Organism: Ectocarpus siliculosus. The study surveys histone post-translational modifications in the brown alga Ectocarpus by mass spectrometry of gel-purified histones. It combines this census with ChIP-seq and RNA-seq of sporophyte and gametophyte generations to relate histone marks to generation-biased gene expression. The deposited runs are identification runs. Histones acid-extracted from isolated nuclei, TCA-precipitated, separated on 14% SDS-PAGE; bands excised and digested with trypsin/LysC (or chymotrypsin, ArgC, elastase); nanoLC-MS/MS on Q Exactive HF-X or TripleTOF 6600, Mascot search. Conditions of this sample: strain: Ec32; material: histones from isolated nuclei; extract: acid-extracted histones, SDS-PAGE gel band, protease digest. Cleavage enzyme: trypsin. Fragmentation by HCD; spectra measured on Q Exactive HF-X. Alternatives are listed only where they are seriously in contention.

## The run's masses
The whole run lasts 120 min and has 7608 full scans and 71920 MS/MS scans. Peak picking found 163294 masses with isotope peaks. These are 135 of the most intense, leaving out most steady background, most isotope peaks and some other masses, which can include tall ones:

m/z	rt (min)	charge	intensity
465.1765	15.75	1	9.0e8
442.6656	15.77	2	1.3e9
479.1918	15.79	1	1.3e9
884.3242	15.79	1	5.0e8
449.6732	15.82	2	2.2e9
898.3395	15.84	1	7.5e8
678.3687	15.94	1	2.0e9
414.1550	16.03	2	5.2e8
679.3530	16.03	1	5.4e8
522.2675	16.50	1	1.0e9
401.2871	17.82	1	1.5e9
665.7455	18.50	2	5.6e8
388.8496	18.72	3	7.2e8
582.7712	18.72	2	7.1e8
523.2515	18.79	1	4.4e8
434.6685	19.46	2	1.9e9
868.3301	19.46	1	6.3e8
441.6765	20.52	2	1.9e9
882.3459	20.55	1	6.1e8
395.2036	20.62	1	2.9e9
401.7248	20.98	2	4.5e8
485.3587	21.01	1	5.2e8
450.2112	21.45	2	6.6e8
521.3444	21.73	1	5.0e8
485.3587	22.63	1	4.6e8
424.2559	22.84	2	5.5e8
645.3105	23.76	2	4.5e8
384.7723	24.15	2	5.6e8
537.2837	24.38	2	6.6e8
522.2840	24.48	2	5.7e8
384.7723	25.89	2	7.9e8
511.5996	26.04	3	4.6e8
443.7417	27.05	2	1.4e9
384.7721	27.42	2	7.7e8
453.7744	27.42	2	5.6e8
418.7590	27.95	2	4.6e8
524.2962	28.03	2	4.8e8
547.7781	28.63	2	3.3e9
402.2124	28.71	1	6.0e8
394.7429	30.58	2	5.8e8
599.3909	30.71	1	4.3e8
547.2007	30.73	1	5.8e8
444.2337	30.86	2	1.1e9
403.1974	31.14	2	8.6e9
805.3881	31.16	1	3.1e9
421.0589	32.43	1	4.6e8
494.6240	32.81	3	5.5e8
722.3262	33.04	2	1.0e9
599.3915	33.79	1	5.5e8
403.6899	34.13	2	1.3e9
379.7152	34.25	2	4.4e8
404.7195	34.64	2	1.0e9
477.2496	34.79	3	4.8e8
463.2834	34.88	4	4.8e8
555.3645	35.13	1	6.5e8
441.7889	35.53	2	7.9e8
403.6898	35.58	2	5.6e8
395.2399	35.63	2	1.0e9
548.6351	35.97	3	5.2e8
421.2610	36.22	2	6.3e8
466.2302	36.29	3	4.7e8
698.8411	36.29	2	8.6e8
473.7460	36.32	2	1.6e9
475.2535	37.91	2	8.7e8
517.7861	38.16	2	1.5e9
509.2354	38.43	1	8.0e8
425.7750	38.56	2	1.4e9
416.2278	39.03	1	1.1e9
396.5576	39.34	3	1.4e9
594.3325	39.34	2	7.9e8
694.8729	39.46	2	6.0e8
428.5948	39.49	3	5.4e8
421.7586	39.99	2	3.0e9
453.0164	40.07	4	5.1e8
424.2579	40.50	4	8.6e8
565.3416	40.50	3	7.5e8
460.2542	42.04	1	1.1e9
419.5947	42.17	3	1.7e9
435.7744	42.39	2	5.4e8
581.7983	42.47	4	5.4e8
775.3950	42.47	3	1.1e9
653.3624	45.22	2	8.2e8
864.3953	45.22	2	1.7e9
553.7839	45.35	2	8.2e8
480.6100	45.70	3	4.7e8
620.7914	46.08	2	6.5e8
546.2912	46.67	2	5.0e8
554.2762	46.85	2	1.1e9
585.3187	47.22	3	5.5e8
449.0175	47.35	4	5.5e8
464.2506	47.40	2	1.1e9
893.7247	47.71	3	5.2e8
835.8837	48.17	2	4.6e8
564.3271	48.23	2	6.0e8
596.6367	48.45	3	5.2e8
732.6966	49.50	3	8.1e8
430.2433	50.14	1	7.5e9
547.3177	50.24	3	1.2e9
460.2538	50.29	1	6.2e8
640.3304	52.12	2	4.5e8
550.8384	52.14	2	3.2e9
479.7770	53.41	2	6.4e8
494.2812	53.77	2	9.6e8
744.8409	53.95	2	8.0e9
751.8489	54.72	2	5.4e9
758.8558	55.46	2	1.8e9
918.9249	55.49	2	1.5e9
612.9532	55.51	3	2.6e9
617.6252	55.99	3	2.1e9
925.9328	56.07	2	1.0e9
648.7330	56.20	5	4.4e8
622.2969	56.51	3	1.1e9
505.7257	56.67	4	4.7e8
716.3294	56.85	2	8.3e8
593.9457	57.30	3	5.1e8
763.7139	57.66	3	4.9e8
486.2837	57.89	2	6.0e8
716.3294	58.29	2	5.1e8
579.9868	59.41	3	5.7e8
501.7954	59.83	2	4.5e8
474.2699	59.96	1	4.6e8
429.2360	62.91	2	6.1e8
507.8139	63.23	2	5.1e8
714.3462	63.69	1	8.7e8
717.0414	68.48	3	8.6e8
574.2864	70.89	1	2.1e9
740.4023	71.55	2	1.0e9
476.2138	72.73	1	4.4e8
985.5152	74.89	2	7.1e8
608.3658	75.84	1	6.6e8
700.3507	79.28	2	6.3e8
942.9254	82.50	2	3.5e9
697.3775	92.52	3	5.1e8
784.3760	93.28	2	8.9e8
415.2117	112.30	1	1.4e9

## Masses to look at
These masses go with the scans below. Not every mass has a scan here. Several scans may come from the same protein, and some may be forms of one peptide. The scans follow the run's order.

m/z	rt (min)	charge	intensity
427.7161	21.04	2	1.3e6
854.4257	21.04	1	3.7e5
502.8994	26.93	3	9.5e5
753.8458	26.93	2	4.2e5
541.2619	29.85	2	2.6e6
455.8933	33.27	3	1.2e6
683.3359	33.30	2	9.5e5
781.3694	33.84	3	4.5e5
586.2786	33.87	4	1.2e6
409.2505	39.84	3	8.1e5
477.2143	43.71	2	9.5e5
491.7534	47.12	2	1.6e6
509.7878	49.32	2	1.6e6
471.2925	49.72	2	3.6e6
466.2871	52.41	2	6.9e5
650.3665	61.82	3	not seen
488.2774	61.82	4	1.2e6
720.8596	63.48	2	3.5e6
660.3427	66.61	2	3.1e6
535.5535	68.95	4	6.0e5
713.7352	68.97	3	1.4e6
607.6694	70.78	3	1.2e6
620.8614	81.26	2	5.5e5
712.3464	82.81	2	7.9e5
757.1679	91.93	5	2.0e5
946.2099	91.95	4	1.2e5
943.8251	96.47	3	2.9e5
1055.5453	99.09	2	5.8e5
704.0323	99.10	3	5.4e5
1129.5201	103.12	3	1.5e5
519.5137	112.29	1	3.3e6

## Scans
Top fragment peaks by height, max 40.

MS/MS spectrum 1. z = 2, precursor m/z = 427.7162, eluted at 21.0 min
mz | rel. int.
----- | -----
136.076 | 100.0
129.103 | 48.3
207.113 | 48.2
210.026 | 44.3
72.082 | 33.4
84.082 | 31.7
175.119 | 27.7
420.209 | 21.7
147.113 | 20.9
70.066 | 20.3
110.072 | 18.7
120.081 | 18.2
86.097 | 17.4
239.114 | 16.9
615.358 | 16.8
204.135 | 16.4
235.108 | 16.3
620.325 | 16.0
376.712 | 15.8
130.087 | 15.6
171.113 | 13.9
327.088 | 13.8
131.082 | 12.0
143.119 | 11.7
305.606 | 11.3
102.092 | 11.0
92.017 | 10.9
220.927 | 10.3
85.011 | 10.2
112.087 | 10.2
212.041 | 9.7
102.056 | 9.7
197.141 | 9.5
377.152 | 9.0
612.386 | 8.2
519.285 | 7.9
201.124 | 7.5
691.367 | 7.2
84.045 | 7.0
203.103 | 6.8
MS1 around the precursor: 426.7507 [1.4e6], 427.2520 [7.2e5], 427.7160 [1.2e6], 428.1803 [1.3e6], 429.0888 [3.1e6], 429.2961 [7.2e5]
Peptide candidates:
* YATVSEGK (99%)
Protein: Uncharacterized protein (Esi_0006_0077, D8LQF5)
Peak assignments:
136.076	immonium Y
129.103	y1-H2O
207.113	a2
72.082	immonium V
84.082	immonium K-NH3
420.209	y4
147.113	y1
204.135	y2
235.108	b2
620.325	y6
130.087	y1-NH3
102.056	immonium E
691.367	y7
84.045	immonium E-H2O

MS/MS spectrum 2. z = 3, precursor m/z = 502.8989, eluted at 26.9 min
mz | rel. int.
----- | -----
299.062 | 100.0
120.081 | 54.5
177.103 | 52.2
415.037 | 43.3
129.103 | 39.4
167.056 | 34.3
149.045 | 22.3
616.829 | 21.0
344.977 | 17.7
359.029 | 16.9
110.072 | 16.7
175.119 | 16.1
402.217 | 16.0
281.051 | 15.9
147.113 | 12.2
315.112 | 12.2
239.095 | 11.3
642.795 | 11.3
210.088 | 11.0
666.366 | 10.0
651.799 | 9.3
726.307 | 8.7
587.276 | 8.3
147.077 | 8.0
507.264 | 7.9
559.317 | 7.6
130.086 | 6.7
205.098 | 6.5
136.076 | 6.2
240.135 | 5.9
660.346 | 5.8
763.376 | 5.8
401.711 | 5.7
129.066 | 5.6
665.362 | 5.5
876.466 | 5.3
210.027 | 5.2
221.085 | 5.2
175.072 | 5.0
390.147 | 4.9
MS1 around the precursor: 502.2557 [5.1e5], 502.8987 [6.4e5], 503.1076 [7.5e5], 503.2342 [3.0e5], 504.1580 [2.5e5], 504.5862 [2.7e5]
Peptide candidates:
* GFEC[Carbamidomethyl]HLNC[Carbamidomethyl]DKVK (99%)
Protein: Uncharacterized protein (Esi_0006_0077, D8LQF5)
Peak assignments:
120.081	immonium F
177.103	a2
129.103	y1-H2O
110.072	immonium H
147.113	y1
642.795	y10-H2O²⁺
651.799	y10²⁺
726.307	b6-H2O
587.276	y9²⁺
507.264	y8²⁺
130.086	y1-NH3
205.098	b2
763.376	y6
876.466	y7

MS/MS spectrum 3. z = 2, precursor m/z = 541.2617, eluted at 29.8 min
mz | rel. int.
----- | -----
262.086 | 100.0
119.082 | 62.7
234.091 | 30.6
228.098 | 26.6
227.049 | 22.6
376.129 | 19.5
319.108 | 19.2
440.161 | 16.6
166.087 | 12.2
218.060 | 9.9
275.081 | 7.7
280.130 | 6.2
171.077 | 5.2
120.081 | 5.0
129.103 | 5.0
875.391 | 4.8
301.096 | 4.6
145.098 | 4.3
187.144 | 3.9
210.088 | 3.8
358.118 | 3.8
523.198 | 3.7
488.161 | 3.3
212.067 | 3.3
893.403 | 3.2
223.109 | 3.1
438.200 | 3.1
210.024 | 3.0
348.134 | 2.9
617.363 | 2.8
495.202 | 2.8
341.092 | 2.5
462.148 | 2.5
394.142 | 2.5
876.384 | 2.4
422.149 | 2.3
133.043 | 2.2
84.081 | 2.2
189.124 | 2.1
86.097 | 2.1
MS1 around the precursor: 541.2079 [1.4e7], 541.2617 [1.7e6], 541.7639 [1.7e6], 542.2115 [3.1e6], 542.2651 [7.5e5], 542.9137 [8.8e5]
Peptide candidates:
* KTFGEDQSVA (60%)
Protein: Uncharacterized protein (Esi_0006_0077, D8LQF5), if the peptide is right
Peak assignments:
120.081	immonium F
875.391	b8-H2O
893.403	b8
438.200	b8-H2O²⁺
876.384	b8-NH3
84.081	immonium K-NH3
189.124	y2

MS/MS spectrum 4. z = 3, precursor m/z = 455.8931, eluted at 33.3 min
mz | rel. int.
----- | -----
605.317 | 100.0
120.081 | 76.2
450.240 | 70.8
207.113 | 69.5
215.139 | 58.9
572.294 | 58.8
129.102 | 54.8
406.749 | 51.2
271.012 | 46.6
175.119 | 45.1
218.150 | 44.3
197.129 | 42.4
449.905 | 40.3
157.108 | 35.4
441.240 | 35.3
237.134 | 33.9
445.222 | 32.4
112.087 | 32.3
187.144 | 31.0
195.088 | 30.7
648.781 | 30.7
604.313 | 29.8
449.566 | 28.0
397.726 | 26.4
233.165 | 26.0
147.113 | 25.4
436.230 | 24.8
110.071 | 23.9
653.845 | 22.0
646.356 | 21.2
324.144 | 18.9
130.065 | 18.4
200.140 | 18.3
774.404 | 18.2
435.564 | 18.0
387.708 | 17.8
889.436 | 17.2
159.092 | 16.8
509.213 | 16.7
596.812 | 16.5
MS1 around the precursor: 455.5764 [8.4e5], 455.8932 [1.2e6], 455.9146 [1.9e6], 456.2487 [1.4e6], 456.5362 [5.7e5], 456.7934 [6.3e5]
Peptide candidates:
* ELSFDGAGAGKDAK (90%)
Protein: Similar to Uncharacterized protein conserved in bacteria with a cystatin-like fold (Esi_0027_0134, D7FUG0)
Peak assignments:
120.081	immonium F
215.139	a2
129.102	y1-H2O
218.150	y2
445.222	y10²⁺
147.113	y1
646.356	y7
200.140	y2-H2O
774.404	y9
387.708	y9²⁺
889.436	y10

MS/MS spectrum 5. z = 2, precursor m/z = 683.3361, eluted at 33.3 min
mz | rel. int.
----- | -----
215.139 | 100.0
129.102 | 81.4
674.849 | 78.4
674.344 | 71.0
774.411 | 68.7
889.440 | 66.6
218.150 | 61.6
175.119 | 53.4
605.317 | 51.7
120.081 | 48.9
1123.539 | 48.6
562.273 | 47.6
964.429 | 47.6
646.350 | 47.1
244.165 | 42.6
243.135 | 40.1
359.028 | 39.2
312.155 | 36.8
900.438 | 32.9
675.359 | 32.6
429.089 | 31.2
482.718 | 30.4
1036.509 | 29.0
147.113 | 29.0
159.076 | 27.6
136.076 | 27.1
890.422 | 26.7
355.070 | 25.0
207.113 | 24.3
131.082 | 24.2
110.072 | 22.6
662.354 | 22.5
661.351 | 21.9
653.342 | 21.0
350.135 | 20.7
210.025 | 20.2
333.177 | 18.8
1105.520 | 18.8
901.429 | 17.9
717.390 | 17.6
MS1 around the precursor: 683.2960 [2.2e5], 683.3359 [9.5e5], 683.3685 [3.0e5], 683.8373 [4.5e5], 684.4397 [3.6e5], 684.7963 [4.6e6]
Same neutral mass as scan 4, at another charge and at about the same time. The peaks in common include scan 4's y1, y2, y7, y9 and y10.
Peptide candidates:
* ELSFDGAGAGKDAK (99%)
Protein: Similar to Uncharacterized protein conserved in bacteria with a cystatin-like fold (Esi_0027_0134, D7FUG0)
Peak assignments:
215.139	a2
129.102	y1-H2O
774.411	y9
889.440	y10
218.150	y2
120.081	immonium F
1123.539	y12
562.273	y12²⁺
646.350	y7
243.135	b2
312.155	b3-H2O
1036.509	y11
147.113	y1
350.135	SFD internal
333.177	y3
1105.520	y12-H2O
717.390	y8

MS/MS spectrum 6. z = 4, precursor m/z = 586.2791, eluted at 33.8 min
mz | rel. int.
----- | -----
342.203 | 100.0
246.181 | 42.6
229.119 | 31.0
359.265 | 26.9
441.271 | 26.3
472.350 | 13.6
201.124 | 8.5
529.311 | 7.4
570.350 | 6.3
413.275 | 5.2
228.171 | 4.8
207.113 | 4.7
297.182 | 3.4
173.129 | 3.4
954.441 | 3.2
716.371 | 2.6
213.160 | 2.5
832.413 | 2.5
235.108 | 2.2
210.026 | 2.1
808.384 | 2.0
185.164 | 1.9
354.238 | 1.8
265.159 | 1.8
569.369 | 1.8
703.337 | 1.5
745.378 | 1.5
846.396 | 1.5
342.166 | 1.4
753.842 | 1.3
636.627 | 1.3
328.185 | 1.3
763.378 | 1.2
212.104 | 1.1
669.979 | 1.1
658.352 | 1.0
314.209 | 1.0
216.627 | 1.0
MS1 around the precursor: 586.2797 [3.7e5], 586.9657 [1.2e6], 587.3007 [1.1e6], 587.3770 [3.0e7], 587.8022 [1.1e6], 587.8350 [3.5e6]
Peptide candidates:
* YATVSEGKGFEC[Carbamidomethyl]HLNC[Carbamidomethyl]DKVK (90%)
Protein: Uncharacterized protein (Esi_0006_0077, D8LQF5)
Peak assignments:
246.181	y2
228.171	y2-H2O
207.113	a2
954.441	y16²⁺
235.108	b2
703.337	y18³⁺
745.378	y6-H2O
846.396	y14²⁺
753.842	y12²⁺
636.627	y16³⁺
763.378	y6

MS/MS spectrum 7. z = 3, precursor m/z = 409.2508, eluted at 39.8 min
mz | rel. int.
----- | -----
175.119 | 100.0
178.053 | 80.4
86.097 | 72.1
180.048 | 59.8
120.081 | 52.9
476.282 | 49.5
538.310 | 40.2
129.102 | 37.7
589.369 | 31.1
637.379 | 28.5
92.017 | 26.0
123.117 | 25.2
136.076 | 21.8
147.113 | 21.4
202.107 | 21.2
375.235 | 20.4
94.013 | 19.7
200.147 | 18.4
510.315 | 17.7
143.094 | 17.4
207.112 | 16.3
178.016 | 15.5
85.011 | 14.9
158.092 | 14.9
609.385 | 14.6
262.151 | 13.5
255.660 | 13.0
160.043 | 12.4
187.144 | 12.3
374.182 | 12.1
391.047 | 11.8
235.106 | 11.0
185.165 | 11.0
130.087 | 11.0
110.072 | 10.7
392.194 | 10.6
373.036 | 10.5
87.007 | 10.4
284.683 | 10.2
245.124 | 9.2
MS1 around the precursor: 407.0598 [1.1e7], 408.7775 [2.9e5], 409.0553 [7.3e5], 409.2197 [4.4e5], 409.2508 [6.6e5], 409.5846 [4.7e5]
Peptide candidates:
* QRGPVVLTISR (99%)
Protein: Similar to Uncharacterized protein conserved in bacteria with a cystatin-like fold (Esi_0027_0134, D7FUG0)
Peak assignments:
175.119	y1
86.097	immonium L/I
476.282	y4
538.310	b5
589.369	y5
637.379	b6
375.235	y3
510.315	a5
158.092	y1-NH3
609.385	a6
262.151	y2
245.124	y2-NH3

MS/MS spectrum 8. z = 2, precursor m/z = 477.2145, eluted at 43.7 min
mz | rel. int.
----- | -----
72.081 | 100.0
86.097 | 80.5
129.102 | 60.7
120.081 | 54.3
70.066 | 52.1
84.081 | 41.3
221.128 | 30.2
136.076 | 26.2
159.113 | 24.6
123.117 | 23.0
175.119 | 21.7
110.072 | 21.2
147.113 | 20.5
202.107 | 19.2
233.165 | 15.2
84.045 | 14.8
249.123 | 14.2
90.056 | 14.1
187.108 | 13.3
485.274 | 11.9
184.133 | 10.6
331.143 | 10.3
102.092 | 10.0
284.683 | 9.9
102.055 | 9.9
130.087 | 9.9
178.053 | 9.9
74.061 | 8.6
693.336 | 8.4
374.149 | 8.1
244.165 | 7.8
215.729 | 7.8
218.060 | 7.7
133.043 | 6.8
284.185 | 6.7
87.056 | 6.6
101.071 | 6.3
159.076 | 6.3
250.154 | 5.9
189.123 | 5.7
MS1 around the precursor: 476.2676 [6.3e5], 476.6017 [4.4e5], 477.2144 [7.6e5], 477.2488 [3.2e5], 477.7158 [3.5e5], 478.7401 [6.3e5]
Peptide candidates:
* TFGEDQSVA (45%)
Protein: Uncharacterized protein (Esi_0006_0077, D8LQF5), if the peptide is right
Peak assignments:
72.081	immonium V
120.081	immonium F
221.128	a2
84.045	immonium E-H2O
249.123	b2
90.056	y1
102.055	immonium E
74.061	a1
101.071	immonium Q
189.123	y2

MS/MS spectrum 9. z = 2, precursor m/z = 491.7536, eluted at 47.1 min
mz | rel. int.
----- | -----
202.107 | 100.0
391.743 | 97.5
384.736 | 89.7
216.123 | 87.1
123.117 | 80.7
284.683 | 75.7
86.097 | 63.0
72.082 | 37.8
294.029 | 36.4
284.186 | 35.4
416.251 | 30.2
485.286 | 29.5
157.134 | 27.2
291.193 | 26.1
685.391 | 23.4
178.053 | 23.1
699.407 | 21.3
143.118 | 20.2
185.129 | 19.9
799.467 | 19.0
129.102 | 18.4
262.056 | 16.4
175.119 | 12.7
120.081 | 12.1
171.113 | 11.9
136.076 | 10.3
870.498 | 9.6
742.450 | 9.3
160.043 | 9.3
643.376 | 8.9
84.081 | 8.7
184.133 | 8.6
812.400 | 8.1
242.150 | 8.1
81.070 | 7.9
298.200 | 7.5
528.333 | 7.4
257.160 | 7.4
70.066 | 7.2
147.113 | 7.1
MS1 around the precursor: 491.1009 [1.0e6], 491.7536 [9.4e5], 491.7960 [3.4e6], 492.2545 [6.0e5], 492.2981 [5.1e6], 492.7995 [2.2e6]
Peptide candidates:
* VADFGFAQK (90%)
Protein: N/a (CDPK:5, D8LE50)
Peak assignments:
72.082	immonium V
143.118	a2
129.102	y1-H2O
120.081	immonium F
171.113	b2
84.081	immonium K-NH3
812.400	y7
257.160	y2-H2O
147.113	y1

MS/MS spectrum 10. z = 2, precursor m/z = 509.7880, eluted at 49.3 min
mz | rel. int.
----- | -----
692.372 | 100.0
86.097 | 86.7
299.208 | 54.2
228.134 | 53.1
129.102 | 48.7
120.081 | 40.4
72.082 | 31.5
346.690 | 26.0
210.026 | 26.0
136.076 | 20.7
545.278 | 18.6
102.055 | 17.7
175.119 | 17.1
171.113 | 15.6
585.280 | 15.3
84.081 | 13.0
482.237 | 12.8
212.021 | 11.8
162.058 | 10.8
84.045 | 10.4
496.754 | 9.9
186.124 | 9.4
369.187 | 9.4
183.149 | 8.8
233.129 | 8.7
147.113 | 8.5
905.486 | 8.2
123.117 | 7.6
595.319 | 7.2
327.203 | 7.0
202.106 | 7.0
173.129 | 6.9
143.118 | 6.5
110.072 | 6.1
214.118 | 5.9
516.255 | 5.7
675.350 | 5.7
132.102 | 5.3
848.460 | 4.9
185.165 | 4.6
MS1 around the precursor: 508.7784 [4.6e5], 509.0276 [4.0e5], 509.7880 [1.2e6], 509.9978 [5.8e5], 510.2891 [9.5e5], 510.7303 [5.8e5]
Peptide candidates:
* LGGVPLGSYR (99%)
Protein: Similar to Uncharacterized protein conserved in bacteria with a cystatin-like fold (Esi_0027_0134, D7FUG0)
Peak assignments:
692.372	y6
86.097	immonium L/I
299.208	a4
228.134	b3
72.082	immonium V
346.690	y6²⁺
136.076	immonium Y
175.119	y1
171.113	b2
482.237	y4
905.486	y9
595.319	y5
327.203	b4
143.118	a2
214.118	GGV internal
675.350	y6-NH3
848.460	y8

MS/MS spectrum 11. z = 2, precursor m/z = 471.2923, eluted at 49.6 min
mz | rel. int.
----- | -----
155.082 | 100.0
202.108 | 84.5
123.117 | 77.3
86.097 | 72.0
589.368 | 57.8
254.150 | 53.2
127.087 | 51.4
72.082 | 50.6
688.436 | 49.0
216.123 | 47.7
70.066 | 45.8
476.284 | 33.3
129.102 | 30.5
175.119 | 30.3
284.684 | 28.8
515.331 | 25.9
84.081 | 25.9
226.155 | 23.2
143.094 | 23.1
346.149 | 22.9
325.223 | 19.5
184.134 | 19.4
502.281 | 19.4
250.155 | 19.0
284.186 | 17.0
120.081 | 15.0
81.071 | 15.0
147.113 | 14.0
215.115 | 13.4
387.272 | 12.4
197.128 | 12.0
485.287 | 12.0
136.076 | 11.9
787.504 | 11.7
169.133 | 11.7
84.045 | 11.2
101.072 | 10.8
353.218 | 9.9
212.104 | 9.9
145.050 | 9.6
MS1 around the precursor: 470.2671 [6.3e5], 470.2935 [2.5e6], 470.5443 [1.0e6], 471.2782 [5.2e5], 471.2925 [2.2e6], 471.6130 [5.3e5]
Against scan 7, the neutral mass is about 284.16 Da lighter. The peaks in common include scan 7's y1, y4 and y5. Shifted by that mass: that scan's b5 to 254.150 (b3 here), b6 to 353.218 (b4 here).
Peptide candidates:
* GPVVLTISR (99%)
Protein: Similar to Uncharacterized protein conserved in bacteria with a cystatin-like fold (Esi_0027_0134, D7FUG0)
Peak assignments:
155.082	b2
86.097	immonium L/I
589.368	y5
254.150	b3
127.087	a2
72.082	immonium V
688.436	y6
70.066	immonium P
476.284	y4
175.119	y1
226.155	a3
325.223	a4
197.128	PV internal
787.504	y7
169.133	PV-CO internal
353.218	b4

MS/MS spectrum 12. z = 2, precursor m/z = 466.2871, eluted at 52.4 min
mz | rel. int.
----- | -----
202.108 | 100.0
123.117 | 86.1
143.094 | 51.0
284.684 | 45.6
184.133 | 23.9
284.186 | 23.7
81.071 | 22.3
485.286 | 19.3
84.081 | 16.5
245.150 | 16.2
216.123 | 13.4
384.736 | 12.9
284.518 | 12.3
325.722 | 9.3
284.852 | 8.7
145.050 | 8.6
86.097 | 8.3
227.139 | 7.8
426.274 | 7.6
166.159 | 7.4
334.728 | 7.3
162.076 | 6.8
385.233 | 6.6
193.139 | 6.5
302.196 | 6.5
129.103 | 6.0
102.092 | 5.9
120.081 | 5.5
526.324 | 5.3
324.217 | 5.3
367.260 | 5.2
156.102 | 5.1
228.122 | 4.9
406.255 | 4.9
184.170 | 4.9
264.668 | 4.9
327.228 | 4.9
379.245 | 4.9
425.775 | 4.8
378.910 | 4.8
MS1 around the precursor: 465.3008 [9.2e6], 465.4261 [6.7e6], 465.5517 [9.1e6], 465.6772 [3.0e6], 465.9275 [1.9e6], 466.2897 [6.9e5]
Peptide candidates: unknown

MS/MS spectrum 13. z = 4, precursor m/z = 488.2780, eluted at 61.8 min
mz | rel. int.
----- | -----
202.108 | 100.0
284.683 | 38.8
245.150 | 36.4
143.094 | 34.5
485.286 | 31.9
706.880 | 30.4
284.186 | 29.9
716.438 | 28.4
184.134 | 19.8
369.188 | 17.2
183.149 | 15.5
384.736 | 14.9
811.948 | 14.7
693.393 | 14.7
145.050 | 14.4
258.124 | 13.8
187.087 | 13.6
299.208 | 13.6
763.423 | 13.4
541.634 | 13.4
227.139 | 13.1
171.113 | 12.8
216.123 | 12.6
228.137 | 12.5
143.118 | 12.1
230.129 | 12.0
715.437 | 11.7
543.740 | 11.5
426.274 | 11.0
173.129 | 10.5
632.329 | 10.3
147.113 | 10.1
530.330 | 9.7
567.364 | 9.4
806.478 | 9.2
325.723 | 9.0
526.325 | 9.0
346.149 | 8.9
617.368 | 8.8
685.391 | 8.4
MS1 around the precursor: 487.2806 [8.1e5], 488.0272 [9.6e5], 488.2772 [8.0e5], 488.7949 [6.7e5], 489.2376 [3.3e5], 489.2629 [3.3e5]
Peptide candidates:
* LGGVPLGSYRDGIEIFKK isolated at M+1 (90%)
Protein: Similar to Uncharacterized protein conserved in bacteria with a cystatin-like fold (Esi_0027_0134, D7FUG0)
Peak assignments:
706.880	y12²⁺
811.948	y14²⁺
763.423	y13²⁺
541.634	y14³⁺
171.113	b2
228.137	b3
143.118	a2
147.113	y1

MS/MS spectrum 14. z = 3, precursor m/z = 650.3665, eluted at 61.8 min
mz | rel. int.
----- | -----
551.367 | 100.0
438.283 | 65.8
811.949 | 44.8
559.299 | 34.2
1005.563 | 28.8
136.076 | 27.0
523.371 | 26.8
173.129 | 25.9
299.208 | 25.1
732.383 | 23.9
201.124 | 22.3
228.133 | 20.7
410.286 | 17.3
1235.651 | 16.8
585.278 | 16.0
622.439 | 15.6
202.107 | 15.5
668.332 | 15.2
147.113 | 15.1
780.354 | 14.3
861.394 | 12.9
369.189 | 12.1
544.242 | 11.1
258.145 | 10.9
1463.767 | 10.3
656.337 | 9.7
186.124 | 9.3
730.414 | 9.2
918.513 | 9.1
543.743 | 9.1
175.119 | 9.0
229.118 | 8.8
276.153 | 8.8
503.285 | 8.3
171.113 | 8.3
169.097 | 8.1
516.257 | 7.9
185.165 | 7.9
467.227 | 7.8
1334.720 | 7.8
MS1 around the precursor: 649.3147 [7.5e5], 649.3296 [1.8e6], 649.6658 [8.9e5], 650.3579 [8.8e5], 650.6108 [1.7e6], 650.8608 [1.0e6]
Relative to scan 10, the neutral mass is about 930.52 Da heavier. The peaks in common include that scan's b2 and b3. Moved by the same mass, divided by the ion's charge: scan 10's y6²⁺ to 811.949 (y14²⁺ here).
Peptide candidates:
* LGGVPLGSYRDGIEIFKK (80%)
Protein: Similar to Uncharacterized protein conserved in bacteria with a cystatin-like fold (Esi_0027_0134, D7FUG0), if the peptide is right
Peak assignments:
811.949	y14²⁺
136.076	immonium Y
228.133	b3
147.113	y1
918.513	y17²⁺
171.113	b2
Probable second peptide in the scan: RAPIIVTGNNVEVTEPLKEYVEK [z=4] - y2 276.153, b4 438.283, b5 551.367, y8 1005.563, y10 1235.651, y11 1334.720, y12 1463.767

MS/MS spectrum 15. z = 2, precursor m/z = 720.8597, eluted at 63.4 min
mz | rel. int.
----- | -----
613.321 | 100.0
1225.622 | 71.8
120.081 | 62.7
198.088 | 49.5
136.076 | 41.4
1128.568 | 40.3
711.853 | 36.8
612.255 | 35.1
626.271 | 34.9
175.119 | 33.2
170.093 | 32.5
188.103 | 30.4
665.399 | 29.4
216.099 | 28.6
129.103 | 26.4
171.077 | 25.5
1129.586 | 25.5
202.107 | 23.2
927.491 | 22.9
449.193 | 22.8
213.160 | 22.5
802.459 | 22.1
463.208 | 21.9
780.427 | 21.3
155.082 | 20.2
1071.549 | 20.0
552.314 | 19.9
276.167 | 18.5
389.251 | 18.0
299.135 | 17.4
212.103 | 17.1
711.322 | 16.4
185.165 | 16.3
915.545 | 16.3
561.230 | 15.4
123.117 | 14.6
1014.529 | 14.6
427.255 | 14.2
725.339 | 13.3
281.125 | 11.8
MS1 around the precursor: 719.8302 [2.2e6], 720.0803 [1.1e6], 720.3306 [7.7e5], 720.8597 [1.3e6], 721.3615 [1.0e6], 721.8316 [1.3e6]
Peptide candidates:
* QSPGGSFDLYITR (99%)
Protein: Uncharacterized protein (Esi_0006_0077, D8LQF5)
Peak assignments:
613.321	y11²⁺
1225.622	y11
120.081	immonium F
198.088	b2-H2O
136.076	immonium Y
1128.568	y10
711.853	precursor-H2O²⁺
175.119	y1
188.103	a2
665.399	y5
216.099	b2
927.491	y7
780.427	y6
155.082	PG internal
1071.549	y9
552.314	y4
276.167	y2
389.251	y3
299.135	SPGG internal
212.103	PGG internal
561.230	PGGSFD internal
1014.529	y8

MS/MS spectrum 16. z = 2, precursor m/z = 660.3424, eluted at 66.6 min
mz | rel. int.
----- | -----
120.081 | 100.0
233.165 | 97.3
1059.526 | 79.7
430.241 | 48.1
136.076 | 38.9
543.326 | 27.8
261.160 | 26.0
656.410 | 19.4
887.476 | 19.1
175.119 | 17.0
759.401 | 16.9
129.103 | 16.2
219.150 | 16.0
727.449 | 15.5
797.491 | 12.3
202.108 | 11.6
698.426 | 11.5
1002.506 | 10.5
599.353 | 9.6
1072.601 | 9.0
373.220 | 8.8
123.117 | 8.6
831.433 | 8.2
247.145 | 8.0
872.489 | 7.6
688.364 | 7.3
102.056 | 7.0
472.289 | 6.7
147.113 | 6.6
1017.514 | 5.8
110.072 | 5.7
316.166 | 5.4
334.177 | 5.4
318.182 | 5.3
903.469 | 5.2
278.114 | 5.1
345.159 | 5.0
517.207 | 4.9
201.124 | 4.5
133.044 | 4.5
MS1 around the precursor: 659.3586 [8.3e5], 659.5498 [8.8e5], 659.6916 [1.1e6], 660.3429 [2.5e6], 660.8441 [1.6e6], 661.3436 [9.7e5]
Peptide candidates:
* FLGDC[Carbamidomethyl]ALLGPTR (99%)
Protein: Uncharacterized protein (Esi_0006_0077, D8LQF5)
Peak assignments:
120.081	immonium F
233.165	a2
1059.526	y10
430.241	y4
543.326	y5
261.160	b2
656.410	y6
887.476	y8
175.119	y1
727.449	y7
1002.506	y9
373.220	y3
318.182	b3
345.159	C[Carbamidomethyl]AL internal
133.044	immonium C(cam)
Probable second peptide in the scan: FVSLIASEPSIR [z=2] - b2 247.145, b3 334.177, y4 472.289, y6 688.364, y7 759.401, y8 872.489, y10 1072.601

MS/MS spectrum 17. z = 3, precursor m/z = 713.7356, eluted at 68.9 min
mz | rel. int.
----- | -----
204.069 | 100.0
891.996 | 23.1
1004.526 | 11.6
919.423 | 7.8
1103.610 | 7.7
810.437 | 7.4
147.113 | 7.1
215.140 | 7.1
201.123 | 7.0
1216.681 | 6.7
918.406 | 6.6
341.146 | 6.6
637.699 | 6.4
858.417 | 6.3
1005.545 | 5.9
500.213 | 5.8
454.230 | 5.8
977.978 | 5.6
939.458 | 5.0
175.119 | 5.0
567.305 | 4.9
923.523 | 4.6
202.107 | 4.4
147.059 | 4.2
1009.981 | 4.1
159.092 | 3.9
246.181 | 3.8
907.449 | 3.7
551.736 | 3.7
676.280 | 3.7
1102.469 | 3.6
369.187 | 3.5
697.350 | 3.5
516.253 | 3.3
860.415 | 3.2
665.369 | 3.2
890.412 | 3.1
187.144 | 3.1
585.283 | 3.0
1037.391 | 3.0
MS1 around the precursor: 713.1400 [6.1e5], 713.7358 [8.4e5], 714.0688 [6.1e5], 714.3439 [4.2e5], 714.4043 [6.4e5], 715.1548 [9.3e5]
Peptide candidates:
* DLKPENLLLVSEKDDALVK (90%)
Protein: N/a (CDPK:5, D8LE50)
Peak assignments:
891.996	y16²⁺
1004.526	y9
810.437	b7
147.113	y1
201.123	a2
1216.681	y11
341.146	PEN internal
637.699	y17³⁺
454.230	PENL internal
923.523	b8
246.181	y2
697.350	b6

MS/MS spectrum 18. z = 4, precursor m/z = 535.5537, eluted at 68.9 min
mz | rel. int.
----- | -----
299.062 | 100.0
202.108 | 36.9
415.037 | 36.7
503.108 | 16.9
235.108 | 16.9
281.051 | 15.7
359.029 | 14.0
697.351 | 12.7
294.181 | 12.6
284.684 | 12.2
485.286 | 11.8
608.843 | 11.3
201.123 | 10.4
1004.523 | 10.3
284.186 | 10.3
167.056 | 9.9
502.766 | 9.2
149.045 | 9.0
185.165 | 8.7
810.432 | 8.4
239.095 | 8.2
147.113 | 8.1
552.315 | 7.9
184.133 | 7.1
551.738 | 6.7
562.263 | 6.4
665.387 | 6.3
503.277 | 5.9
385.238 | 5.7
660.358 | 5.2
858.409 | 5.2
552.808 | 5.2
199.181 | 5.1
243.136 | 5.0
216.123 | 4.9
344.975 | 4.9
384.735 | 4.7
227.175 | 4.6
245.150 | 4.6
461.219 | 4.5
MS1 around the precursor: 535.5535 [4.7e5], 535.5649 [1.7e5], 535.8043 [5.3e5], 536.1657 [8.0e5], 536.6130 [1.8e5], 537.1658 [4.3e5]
Same neutral mass as scan 17, in a different charge state and at about the same time. Recurring here: scan 17's b6, b7, y1 and y9.
Peptide candidates:
* DLKPENLLLVSEKDDALVK (90%)
Protein: N/a (CDPK:5, D8LE50)
Peak assignments:
697.351	b6
608.843	y11²⁺
201.123	a2
1004.523	y9
502.766	y9²⁺
810.432	b7
147.113	y1
665.387	y12²⁺
660.358	y6

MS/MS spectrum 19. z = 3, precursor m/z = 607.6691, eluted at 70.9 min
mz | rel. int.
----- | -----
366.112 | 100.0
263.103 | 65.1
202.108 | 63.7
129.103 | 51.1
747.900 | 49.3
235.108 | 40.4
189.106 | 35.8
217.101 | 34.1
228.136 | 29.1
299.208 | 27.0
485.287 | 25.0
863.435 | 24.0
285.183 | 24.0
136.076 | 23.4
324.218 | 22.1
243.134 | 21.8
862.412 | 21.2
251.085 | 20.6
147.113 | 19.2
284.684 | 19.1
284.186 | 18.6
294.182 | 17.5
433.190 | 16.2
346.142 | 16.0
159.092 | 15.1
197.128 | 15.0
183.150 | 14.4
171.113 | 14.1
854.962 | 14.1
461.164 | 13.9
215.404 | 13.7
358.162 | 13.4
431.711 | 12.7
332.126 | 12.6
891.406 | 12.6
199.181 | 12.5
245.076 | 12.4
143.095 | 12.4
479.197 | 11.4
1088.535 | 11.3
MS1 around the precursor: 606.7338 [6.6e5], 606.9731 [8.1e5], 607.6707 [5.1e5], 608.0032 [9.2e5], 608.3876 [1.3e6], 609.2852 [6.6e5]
Relative to scan 10, this peptide measures about 802.42 Da heavier. Shared peaks include scan 10's b2 and b3. Moved by the same mass, divided by the ion's charge: scan 10's y6²⁺ to 747.900 (y13²⁺ here).
Peptide candidates:
* LGGVPLGSYRDGIEIFK (90%)
Protein: Similar to Uncharacterized protein conserved in bacteria with a cystatin-like fold (Esi_0027_0134, D7FUG0)
Peak assignments:
129.103	y1-H2O
747.900	y13²⁺
228.136	b3
136.076	immonium Y
147.113	y1
294.182	y2
171.113	b2

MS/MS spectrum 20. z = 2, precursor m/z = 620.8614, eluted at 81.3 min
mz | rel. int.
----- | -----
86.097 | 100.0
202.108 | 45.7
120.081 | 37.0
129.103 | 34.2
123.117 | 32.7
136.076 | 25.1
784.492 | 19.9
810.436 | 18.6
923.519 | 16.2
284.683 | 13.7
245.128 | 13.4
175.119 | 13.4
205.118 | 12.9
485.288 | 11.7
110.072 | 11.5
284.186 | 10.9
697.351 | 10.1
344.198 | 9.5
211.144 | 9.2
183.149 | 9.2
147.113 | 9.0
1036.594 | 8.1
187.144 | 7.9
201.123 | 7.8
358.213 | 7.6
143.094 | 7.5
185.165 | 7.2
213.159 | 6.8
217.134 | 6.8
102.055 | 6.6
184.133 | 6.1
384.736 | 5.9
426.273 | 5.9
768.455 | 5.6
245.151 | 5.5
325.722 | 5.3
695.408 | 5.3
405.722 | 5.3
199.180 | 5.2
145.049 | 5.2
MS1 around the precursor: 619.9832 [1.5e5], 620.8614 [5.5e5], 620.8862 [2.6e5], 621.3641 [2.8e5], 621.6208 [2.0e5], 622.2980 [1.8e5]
Compared with scan 17, this peptide measures about 898.48 Da lighter. Recurring here: scan 17's b6, b7 and b8.
Peptide candidates:
* DLKPENLLLVS (65%)
Protein: N/a (CDPK:5, D8LE50), if the peptide is right
Peak assignments:
86.097	immonium L/I
810.436	b7
923.519	b8
205.118	y2
697.351	b6
1036.594	b9
201.123	a2
102.055	immonium E
405.722	b7²⁺

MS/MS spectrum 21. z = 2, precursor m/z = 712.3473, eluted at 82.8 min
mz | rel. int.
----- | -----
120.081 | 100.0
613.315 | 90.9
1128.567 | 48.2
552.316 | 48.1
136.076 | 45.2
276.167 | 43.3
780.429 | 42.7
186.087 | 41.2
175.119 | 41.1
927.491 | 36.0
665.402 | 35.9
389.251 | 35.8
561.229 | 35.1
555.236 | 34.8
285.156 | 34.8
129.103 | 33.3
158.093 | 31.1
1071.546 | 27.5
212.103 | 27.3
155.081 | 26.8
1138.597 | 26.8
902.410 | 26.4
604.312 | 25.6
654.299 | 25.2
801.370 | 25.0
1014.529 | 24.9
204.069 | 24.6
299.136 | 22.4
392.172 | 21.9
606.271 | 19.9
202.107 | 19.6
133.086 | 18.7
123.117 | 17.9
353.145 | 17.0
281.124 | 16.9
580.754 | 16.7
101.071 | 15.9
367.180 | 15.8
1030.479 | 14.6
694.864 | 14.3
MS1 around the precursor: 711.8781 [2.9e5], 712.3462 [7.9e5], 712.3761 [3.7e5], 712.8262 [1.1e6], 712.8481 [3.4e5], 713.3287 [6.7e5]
Relative to scan 15, this peptide measures about 17.02 Da lighter. The peaks in common include scan 15's y4, y5, y6, y7, y8, y9, y10 and y11²⁺.
Peptide candidates:
* [Gln->pyro-Glu]-QSPGGSFDLYITR (99%)
Protein: Uncharacterized protein (Esi_0006_0077, D8LQF5)
Peak assignments:
120.081	immonium F
613.315	y11²⁺
1128.567	y10
552.316	y4
136.076	immonium Y
276.167	y2
780.429	y6
175.119	y1
927.491	y7
665.402	y5
389.251	y3
561.229	PGGSFD internal
158.093	y1-NH3
1071.546	y9
212.103	PGG internal
155.081	PG internal
604.312	y11-H2O²⁺
1014.529	y8
299.136	SPGG internal
353.145	b4
101.071	immonium Q

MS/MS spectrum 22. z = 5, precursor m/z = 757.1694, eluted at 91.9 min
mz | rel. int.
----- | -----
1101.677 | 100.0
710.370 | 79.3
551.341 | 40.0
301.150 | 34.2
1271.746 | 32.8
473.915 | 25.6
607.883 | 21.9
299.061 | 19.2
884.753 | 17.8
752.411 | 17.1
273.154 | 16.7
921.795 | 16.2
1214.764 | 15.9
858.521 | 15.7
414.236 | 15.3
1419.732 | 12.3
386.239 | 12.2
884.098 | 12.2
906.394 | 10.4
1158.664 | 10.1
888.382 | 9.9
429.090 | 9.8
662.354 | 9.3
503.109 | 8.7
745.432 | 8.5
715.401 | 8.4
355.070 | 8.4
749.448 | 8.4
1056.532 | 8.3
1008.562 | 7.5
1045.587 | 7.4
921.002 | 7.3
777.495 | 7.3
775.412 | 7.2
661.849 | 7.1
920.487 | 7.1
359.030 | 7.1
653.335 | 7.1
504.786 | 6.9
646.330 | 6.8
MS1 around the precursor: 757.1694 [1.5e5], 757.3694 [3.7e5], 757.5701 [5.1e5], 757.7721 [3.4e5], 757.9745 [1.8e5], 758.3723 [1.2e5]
Peptide candidates:
* FLDEEGNTLLSAMLHGVDGAYEPGAADYWDKLRK (60%)
Protein: Uncharacterized protein (Esi_0006_0077, D8LQF5), if the peptide is right
Peak assignments:
710.370	y12²⁺
473.915	y12³⁺
921.795	y25³⁺
1419.732	y12
884.098	y24³⁺
906.394	b8
888.382	b8-H2O
662.354	y11²⁺ M+1
1008.562	y7
661.849	y11²⁺
653.335	y11-NH3²⁺
504.786	y7²⁺

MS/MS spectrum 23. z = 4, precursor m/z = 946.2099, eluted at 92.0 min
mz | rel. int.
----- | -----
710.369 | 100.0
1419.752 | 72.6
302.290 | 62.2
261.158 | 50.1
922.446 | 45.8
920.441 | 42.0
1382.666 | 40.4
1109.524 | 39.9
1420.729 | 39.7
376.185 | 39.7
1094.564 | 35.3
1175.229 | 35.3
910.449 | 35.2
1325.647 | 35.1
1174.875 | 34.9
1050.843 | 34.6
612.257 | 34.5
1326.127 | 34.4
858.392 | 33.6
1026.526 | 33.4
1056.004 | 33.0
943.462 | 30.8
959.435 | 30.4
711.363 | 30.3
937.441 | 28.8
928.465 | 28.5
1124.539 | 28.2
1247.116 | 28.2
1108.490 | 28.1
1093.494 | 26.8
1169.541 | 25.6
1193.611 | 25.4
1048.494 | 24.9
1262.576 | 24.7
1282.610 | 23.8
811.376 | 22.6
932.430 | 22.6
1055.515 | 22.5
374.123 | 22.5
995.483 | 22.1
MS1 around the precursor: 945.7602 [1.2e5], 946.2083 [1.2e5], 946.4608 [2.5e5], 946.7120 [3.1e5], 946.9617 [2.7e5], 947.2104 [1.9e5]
Peptide candidates:
* FLDEEGNTLLSAMLHGVDGAYEPGAADYWDKLRK (60%)
Protein: Uncharacterized protein (Esi_0006_0077, D8LQF5), if the peptide is right
Peak assignments:
710.369	y12²⁺
1419.752	y12
261.158	b2
920.441	y16²⁺
376.185	b3
1325.647	y24²⁺
1056.004	y19²⁺
1124.539	y20²⁺

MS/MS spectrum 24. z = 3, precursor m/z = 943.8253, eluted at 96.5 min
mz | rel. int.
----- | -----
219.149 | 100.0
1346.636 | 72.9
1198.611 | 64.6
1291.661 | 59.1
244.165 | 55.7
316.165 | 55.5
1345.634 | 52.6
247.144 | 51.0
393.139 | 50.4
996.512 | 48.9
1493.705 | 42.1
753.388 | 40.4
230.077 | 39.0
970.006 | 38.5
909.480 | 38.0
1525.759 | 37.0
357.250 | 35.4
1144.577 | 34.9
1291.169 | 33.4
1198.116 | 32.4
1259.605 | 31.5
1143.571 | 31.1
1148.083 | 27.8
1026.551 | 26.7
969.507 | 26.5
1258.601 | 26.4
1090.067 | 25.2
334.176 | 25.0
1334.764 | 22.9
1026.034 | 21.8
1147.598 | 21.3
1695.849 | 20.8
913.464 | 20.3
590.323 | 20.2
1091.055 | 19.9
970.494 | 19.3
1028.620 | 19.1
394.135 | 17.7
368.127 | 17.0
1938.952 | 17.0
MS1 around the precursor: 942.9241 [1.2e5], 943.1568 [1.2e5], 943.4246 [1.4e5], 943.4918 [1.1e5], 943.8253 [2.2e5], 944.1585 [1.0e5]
Peptide candidates:
* FVSVTDGAILEAVGSFDNLRYTDLPK isolated at M+2 (90%)
Protein: Uncharacterized protein (Esi_0006_0077, D8LQF5)
Peak assignments:
219.149	a2
1198.611	y22²⁺ M+1
1291.661	y24²⁺ M+1
244.165	y2
316.165	b3-H2O
247.144	b2
970.006	y17²⁺ M+1
1525.759	y13
357.250	y3
1291.169	y24²⁺
1198.116	y22²⁺
969.507	y17²⁺
1090.067	y20²⁺
334.176	b3
1026.034	y18²⁺
1147.598	y21²⁺
1695.849	y15

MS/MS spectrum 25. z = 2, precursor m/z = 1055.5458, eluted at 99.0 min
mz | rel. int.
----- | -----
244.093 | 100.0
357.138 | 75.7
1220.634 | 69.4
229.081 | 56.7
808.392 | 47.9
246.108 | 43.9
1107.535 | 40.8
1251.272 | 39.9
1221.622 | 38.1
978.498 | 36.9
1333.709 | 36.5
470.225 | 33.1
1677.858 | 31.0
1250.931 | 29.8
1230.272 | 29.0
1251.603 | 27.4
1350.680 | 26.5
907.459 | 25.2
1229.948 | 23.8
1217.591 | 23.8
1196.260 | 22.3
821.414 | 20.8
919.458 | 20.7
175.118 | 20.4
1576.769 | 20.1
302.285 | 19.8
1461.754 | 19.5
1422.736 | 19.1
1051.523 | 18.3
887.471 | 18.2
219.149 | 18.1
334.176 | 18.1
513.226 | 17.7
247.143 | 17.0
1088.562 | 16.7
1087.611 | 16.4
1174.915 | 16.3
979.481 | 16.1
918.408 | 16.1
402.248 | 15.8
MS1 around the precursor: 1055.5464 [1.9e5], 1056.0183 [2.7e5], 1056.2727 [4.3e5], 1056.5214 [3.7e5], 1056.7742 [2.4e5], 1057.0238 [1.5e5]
Peptide candidates:
* FVSVTDGAILEAVGSFDNLR (99%)
Protein: Uncharacterized protein (Esi_0006_0077, D8LQF5)
Peak assignments:
244.093	DGA internal
1220.634	y11
808.392	y7
1107.535	y10
978.498	y9
1333.709	y12
1677.858	y16
907.459	y8
175.118	y1
1576.769	y15
1461.754	y14
219.149	a2
334.176	b3
247.143	b2
402.248	y3

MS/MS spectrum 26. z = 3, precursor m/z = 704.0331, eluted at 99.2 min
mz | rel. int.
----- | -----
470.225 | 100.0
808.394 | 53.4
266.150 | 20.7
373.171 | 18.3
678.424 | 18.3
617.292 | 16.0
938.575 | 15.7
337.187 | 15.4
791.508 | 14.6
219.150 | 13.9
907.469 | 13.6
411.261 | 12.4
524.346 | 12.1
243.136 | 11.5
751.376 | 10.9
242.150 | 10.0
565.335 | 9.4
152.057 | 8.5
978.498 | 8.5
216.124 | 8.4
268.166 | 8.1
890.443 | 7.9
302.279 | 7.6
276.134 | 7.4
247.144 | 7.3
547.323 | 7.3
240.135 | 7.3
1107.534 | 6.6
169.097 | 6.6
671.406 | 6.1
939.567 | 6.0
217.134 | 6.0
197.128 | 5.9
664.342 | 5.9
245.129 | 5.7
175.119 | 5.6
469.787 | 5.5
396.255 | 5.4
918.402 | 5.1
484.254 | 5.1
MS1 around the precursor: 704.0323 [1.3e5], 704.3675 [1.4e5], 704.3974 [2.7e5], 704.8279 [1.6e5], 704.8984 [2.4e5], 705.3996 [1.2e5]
The same neutral mass as scan 25, in a different charge state and at about the same time. Recurring here: scan 25's b2, y1, y7, y8, y9 and y10.
Peptide candidates:
* FVSVTDGAILEAVGSFDNLR (90%)
Protein: Uncharacterized protein (Esi_0006_0077, D8LQF5)
Peak assignments:
808.394	y7
373.171	VTDG internal
219.150	a2
907.469	y8
751.376	y6
242.150	GAI internal
978.498	y9
890.443	y8-NH3
247.144	b2
1107.534	y10
664.342	y5
175.119	y1

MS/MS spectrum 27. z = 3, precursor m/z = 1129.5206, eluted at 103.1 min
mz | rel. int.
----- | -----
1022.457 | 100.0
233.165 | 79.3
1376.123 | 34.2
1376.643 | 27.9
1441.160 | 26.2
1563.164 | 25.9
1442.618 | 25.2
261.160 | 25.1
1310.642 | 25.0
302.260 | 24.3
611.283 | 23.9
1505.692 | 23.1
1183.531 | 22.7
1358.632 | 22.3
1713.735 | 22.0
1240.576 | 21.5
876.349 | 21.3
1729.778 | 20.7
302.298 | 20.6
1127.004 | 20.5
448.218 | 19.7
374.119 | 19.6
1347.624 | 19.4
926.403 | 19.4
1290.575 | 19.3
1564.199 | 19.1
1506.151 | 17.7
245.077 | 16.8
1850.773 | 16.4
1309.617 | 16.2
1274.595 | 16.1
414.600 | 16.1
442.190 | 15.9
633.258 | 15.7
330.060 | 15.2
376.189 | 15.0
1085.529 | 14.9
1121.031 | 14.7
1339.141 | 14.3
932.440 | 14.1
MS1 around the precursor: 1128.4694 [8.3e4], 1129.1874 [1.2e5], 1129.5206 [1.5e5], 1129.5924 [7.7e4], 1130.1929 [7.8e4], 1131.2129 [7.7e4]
Peptide candidates:
* FLDEEGNTLLSAMLHGVDGAYEPGAADYWDK isolated at M+2 (90%)
Protein: Uncharacterized protein (Esi_0006_0077, D8LQF5)
Peak assignments:
1022.457	y9
233.165	a2
1376.123	y26²⁺
1442.618	y13
261.160	b2
611.283	y4
1183.531	y22²⁺
1713.735	y16
1127.004	y21²⁺
448.218	y3
374.119	DEE internal
1347.624	y25²⁺
245.077	DE internal
1850.773	y17
376.189	b3

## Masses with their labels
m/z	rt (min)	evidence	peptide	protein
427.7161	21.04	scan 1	YATVSEGK	Uncharacterized protein (D8LQF5)
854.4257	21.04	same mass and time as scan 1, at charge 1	YATVSEGK	Uncharacterized protein (D8LQF5)
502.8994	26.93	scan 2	GFEC[Carbamidomethyl]HLNC[Carbamidomethyl]DKVK	Uncharacterized protein (D8LQF5)
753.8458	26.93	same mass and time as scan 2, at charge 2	GFEC[Carbamidomethyl]HLNC[Carbamidomethyl]DKVK	Uncharacterized protein (D8LQF5)
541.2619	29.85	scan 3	KTFGEDQSVA (uncertain)	Uncharacterized protein (D8LQF5), if the peptide is right
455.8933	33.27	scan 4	ELSFDGAGAGKDAK	Similar to Uncharacterized protein conserved in bacteria with a cystatin-like fold (D7FUG0)
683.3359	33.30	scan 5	ELSFDGAGAGKDAK	Similar to Uncharacterized protein conserved in bacteria with a cystatin-like fold (D7FUG0)
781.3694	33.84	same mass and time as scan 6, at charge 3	YATVSEGKGFEC[Carbamidomethyl]HLNC[Carbamidomethyl]DKVK	Uncharacterized protein (D8LQF5)
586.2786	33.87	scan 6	YATVSEGKGFEC[Carbamidomethyl]HLNC[Carbamidomethyl]DKVK	Uncharacterized protein (D8LQF5)
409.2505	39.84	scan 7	QRGPVVLTISR	Similar to Uncharacterized protein conserved in bacteria with a cystatin-like fold (D7FUG0)
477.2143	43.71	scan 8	TFGEDQSVA (only a guess)	Uncharacterized protein (D8LQF5), if the peptide is right
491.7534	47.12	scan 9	VADFGFAQK	CDPK:5
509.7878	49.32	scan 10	LGGVPLGSYR	Similar to Uncharacterized protein conserved in bacteria with a cystatin-like fold (D7FUG0)
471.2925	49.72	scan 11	GPVVLTISR	Similar to Uncharacterized protein conserved in bacteria with a cystatin-like fold (D7FUG0)
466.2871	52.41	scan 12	not assigned	-
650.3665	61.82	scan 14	LGGVPLGSYRDGIEIFKK (uncertain)	Similar to Uncharacterized protein conserved in bacteria with a cystatin-like fold (D7FUG0), if the peptide is right
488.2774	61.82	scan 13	LGGVPLGSYRDGIEIFKK isolated at M+1	Similar to Uncharacterized protein conserved in bacteria with a cystatin-like fold (D7FUG0)
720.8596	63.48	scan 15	QSPGGSFDLYITR	Uncharacterized protein (D8LQF5)
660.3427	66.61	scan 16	FLGDC[Carbamidomethyl]ALLGPTR	Uncharacterized protein (D8LQF5)
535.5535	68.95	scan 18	DLKPENLLLVSEKDDALVK	CDPK:5
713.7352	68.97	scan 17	DLKPENLLLVSEKDDALVK	CDPK:5
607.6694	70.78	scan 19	LGGVPLGSYRDGIEIFK	Similar to Uncharacterized protein conserved in bacteria with a cystatin-like fold (D7FUG0)
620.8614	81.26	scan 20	DLKPENLLLVS (uncertain)	CDPK:5, if the peptide is right
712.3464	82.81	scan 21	[Gln->pyro-Glu]-QSPGGSFDLYITR	Uncharacterized protein (D8LQF5)
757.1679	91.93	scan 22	FLDEEGNTLLSAMLHGVDGAYEPGAADYWDKLRK (uncertain)	Uncharacterized protein (D8LQF5), if the peptide is right
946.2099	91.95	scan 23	FLDEEGNTLLSAMLHGVDGAYEPGAADYWDKLRK (uncertain)	Uncharacterized protein (D8LQF5), if the peptide is right
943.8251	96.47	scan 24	FVSVTDGAILEAVGSFDNLRYTDLPK isolated at M+2	Uncharacterized protein (D8LQF5)
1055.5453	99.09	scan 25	FVSVTDGAILEAVGSFDNLR	Uncharacterized protein (D8LQF5)
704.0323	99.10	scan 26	FVSVTDGAILEAVGSFDNLR	Uncharacterized protein (D8LQF5)
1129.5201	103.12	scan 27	FLDEEGNTLLSAMLHGVDGAYEPGAADYWDK isolated at M+2	Uncharacterized protein (D8LQF5)
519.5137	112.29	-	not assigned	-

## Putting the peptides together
- Scans 1, 2, 6, 15, 16, 21, 24, 25, 26 and 27: 8 peptides of Uncharacterized protein (Esi_0006_0077, D8LQF5). These scans cover residues 83-120, 123-142 and 150-193 of its 205 residues. Scans 3, 8, 22 and 23 may belong here too.
- Scans 4, 5, 7, 10, 11, 13 and 19: 6 peptides of Similar to Uncharacterized protein conserved in bacteria with a cystatin-like fold (Esi_0027_0134, D7FUG0). These scans cover residues 563-576 and 632-660 of its 665 residues. Scan 14 may belong here too.
- Scans 9, 17 and 18: 2 peptides of N/a (CDPK:5, D8LE50). These scans cover residues 452-479 of its 641 residues. Scan 20 may belong here too.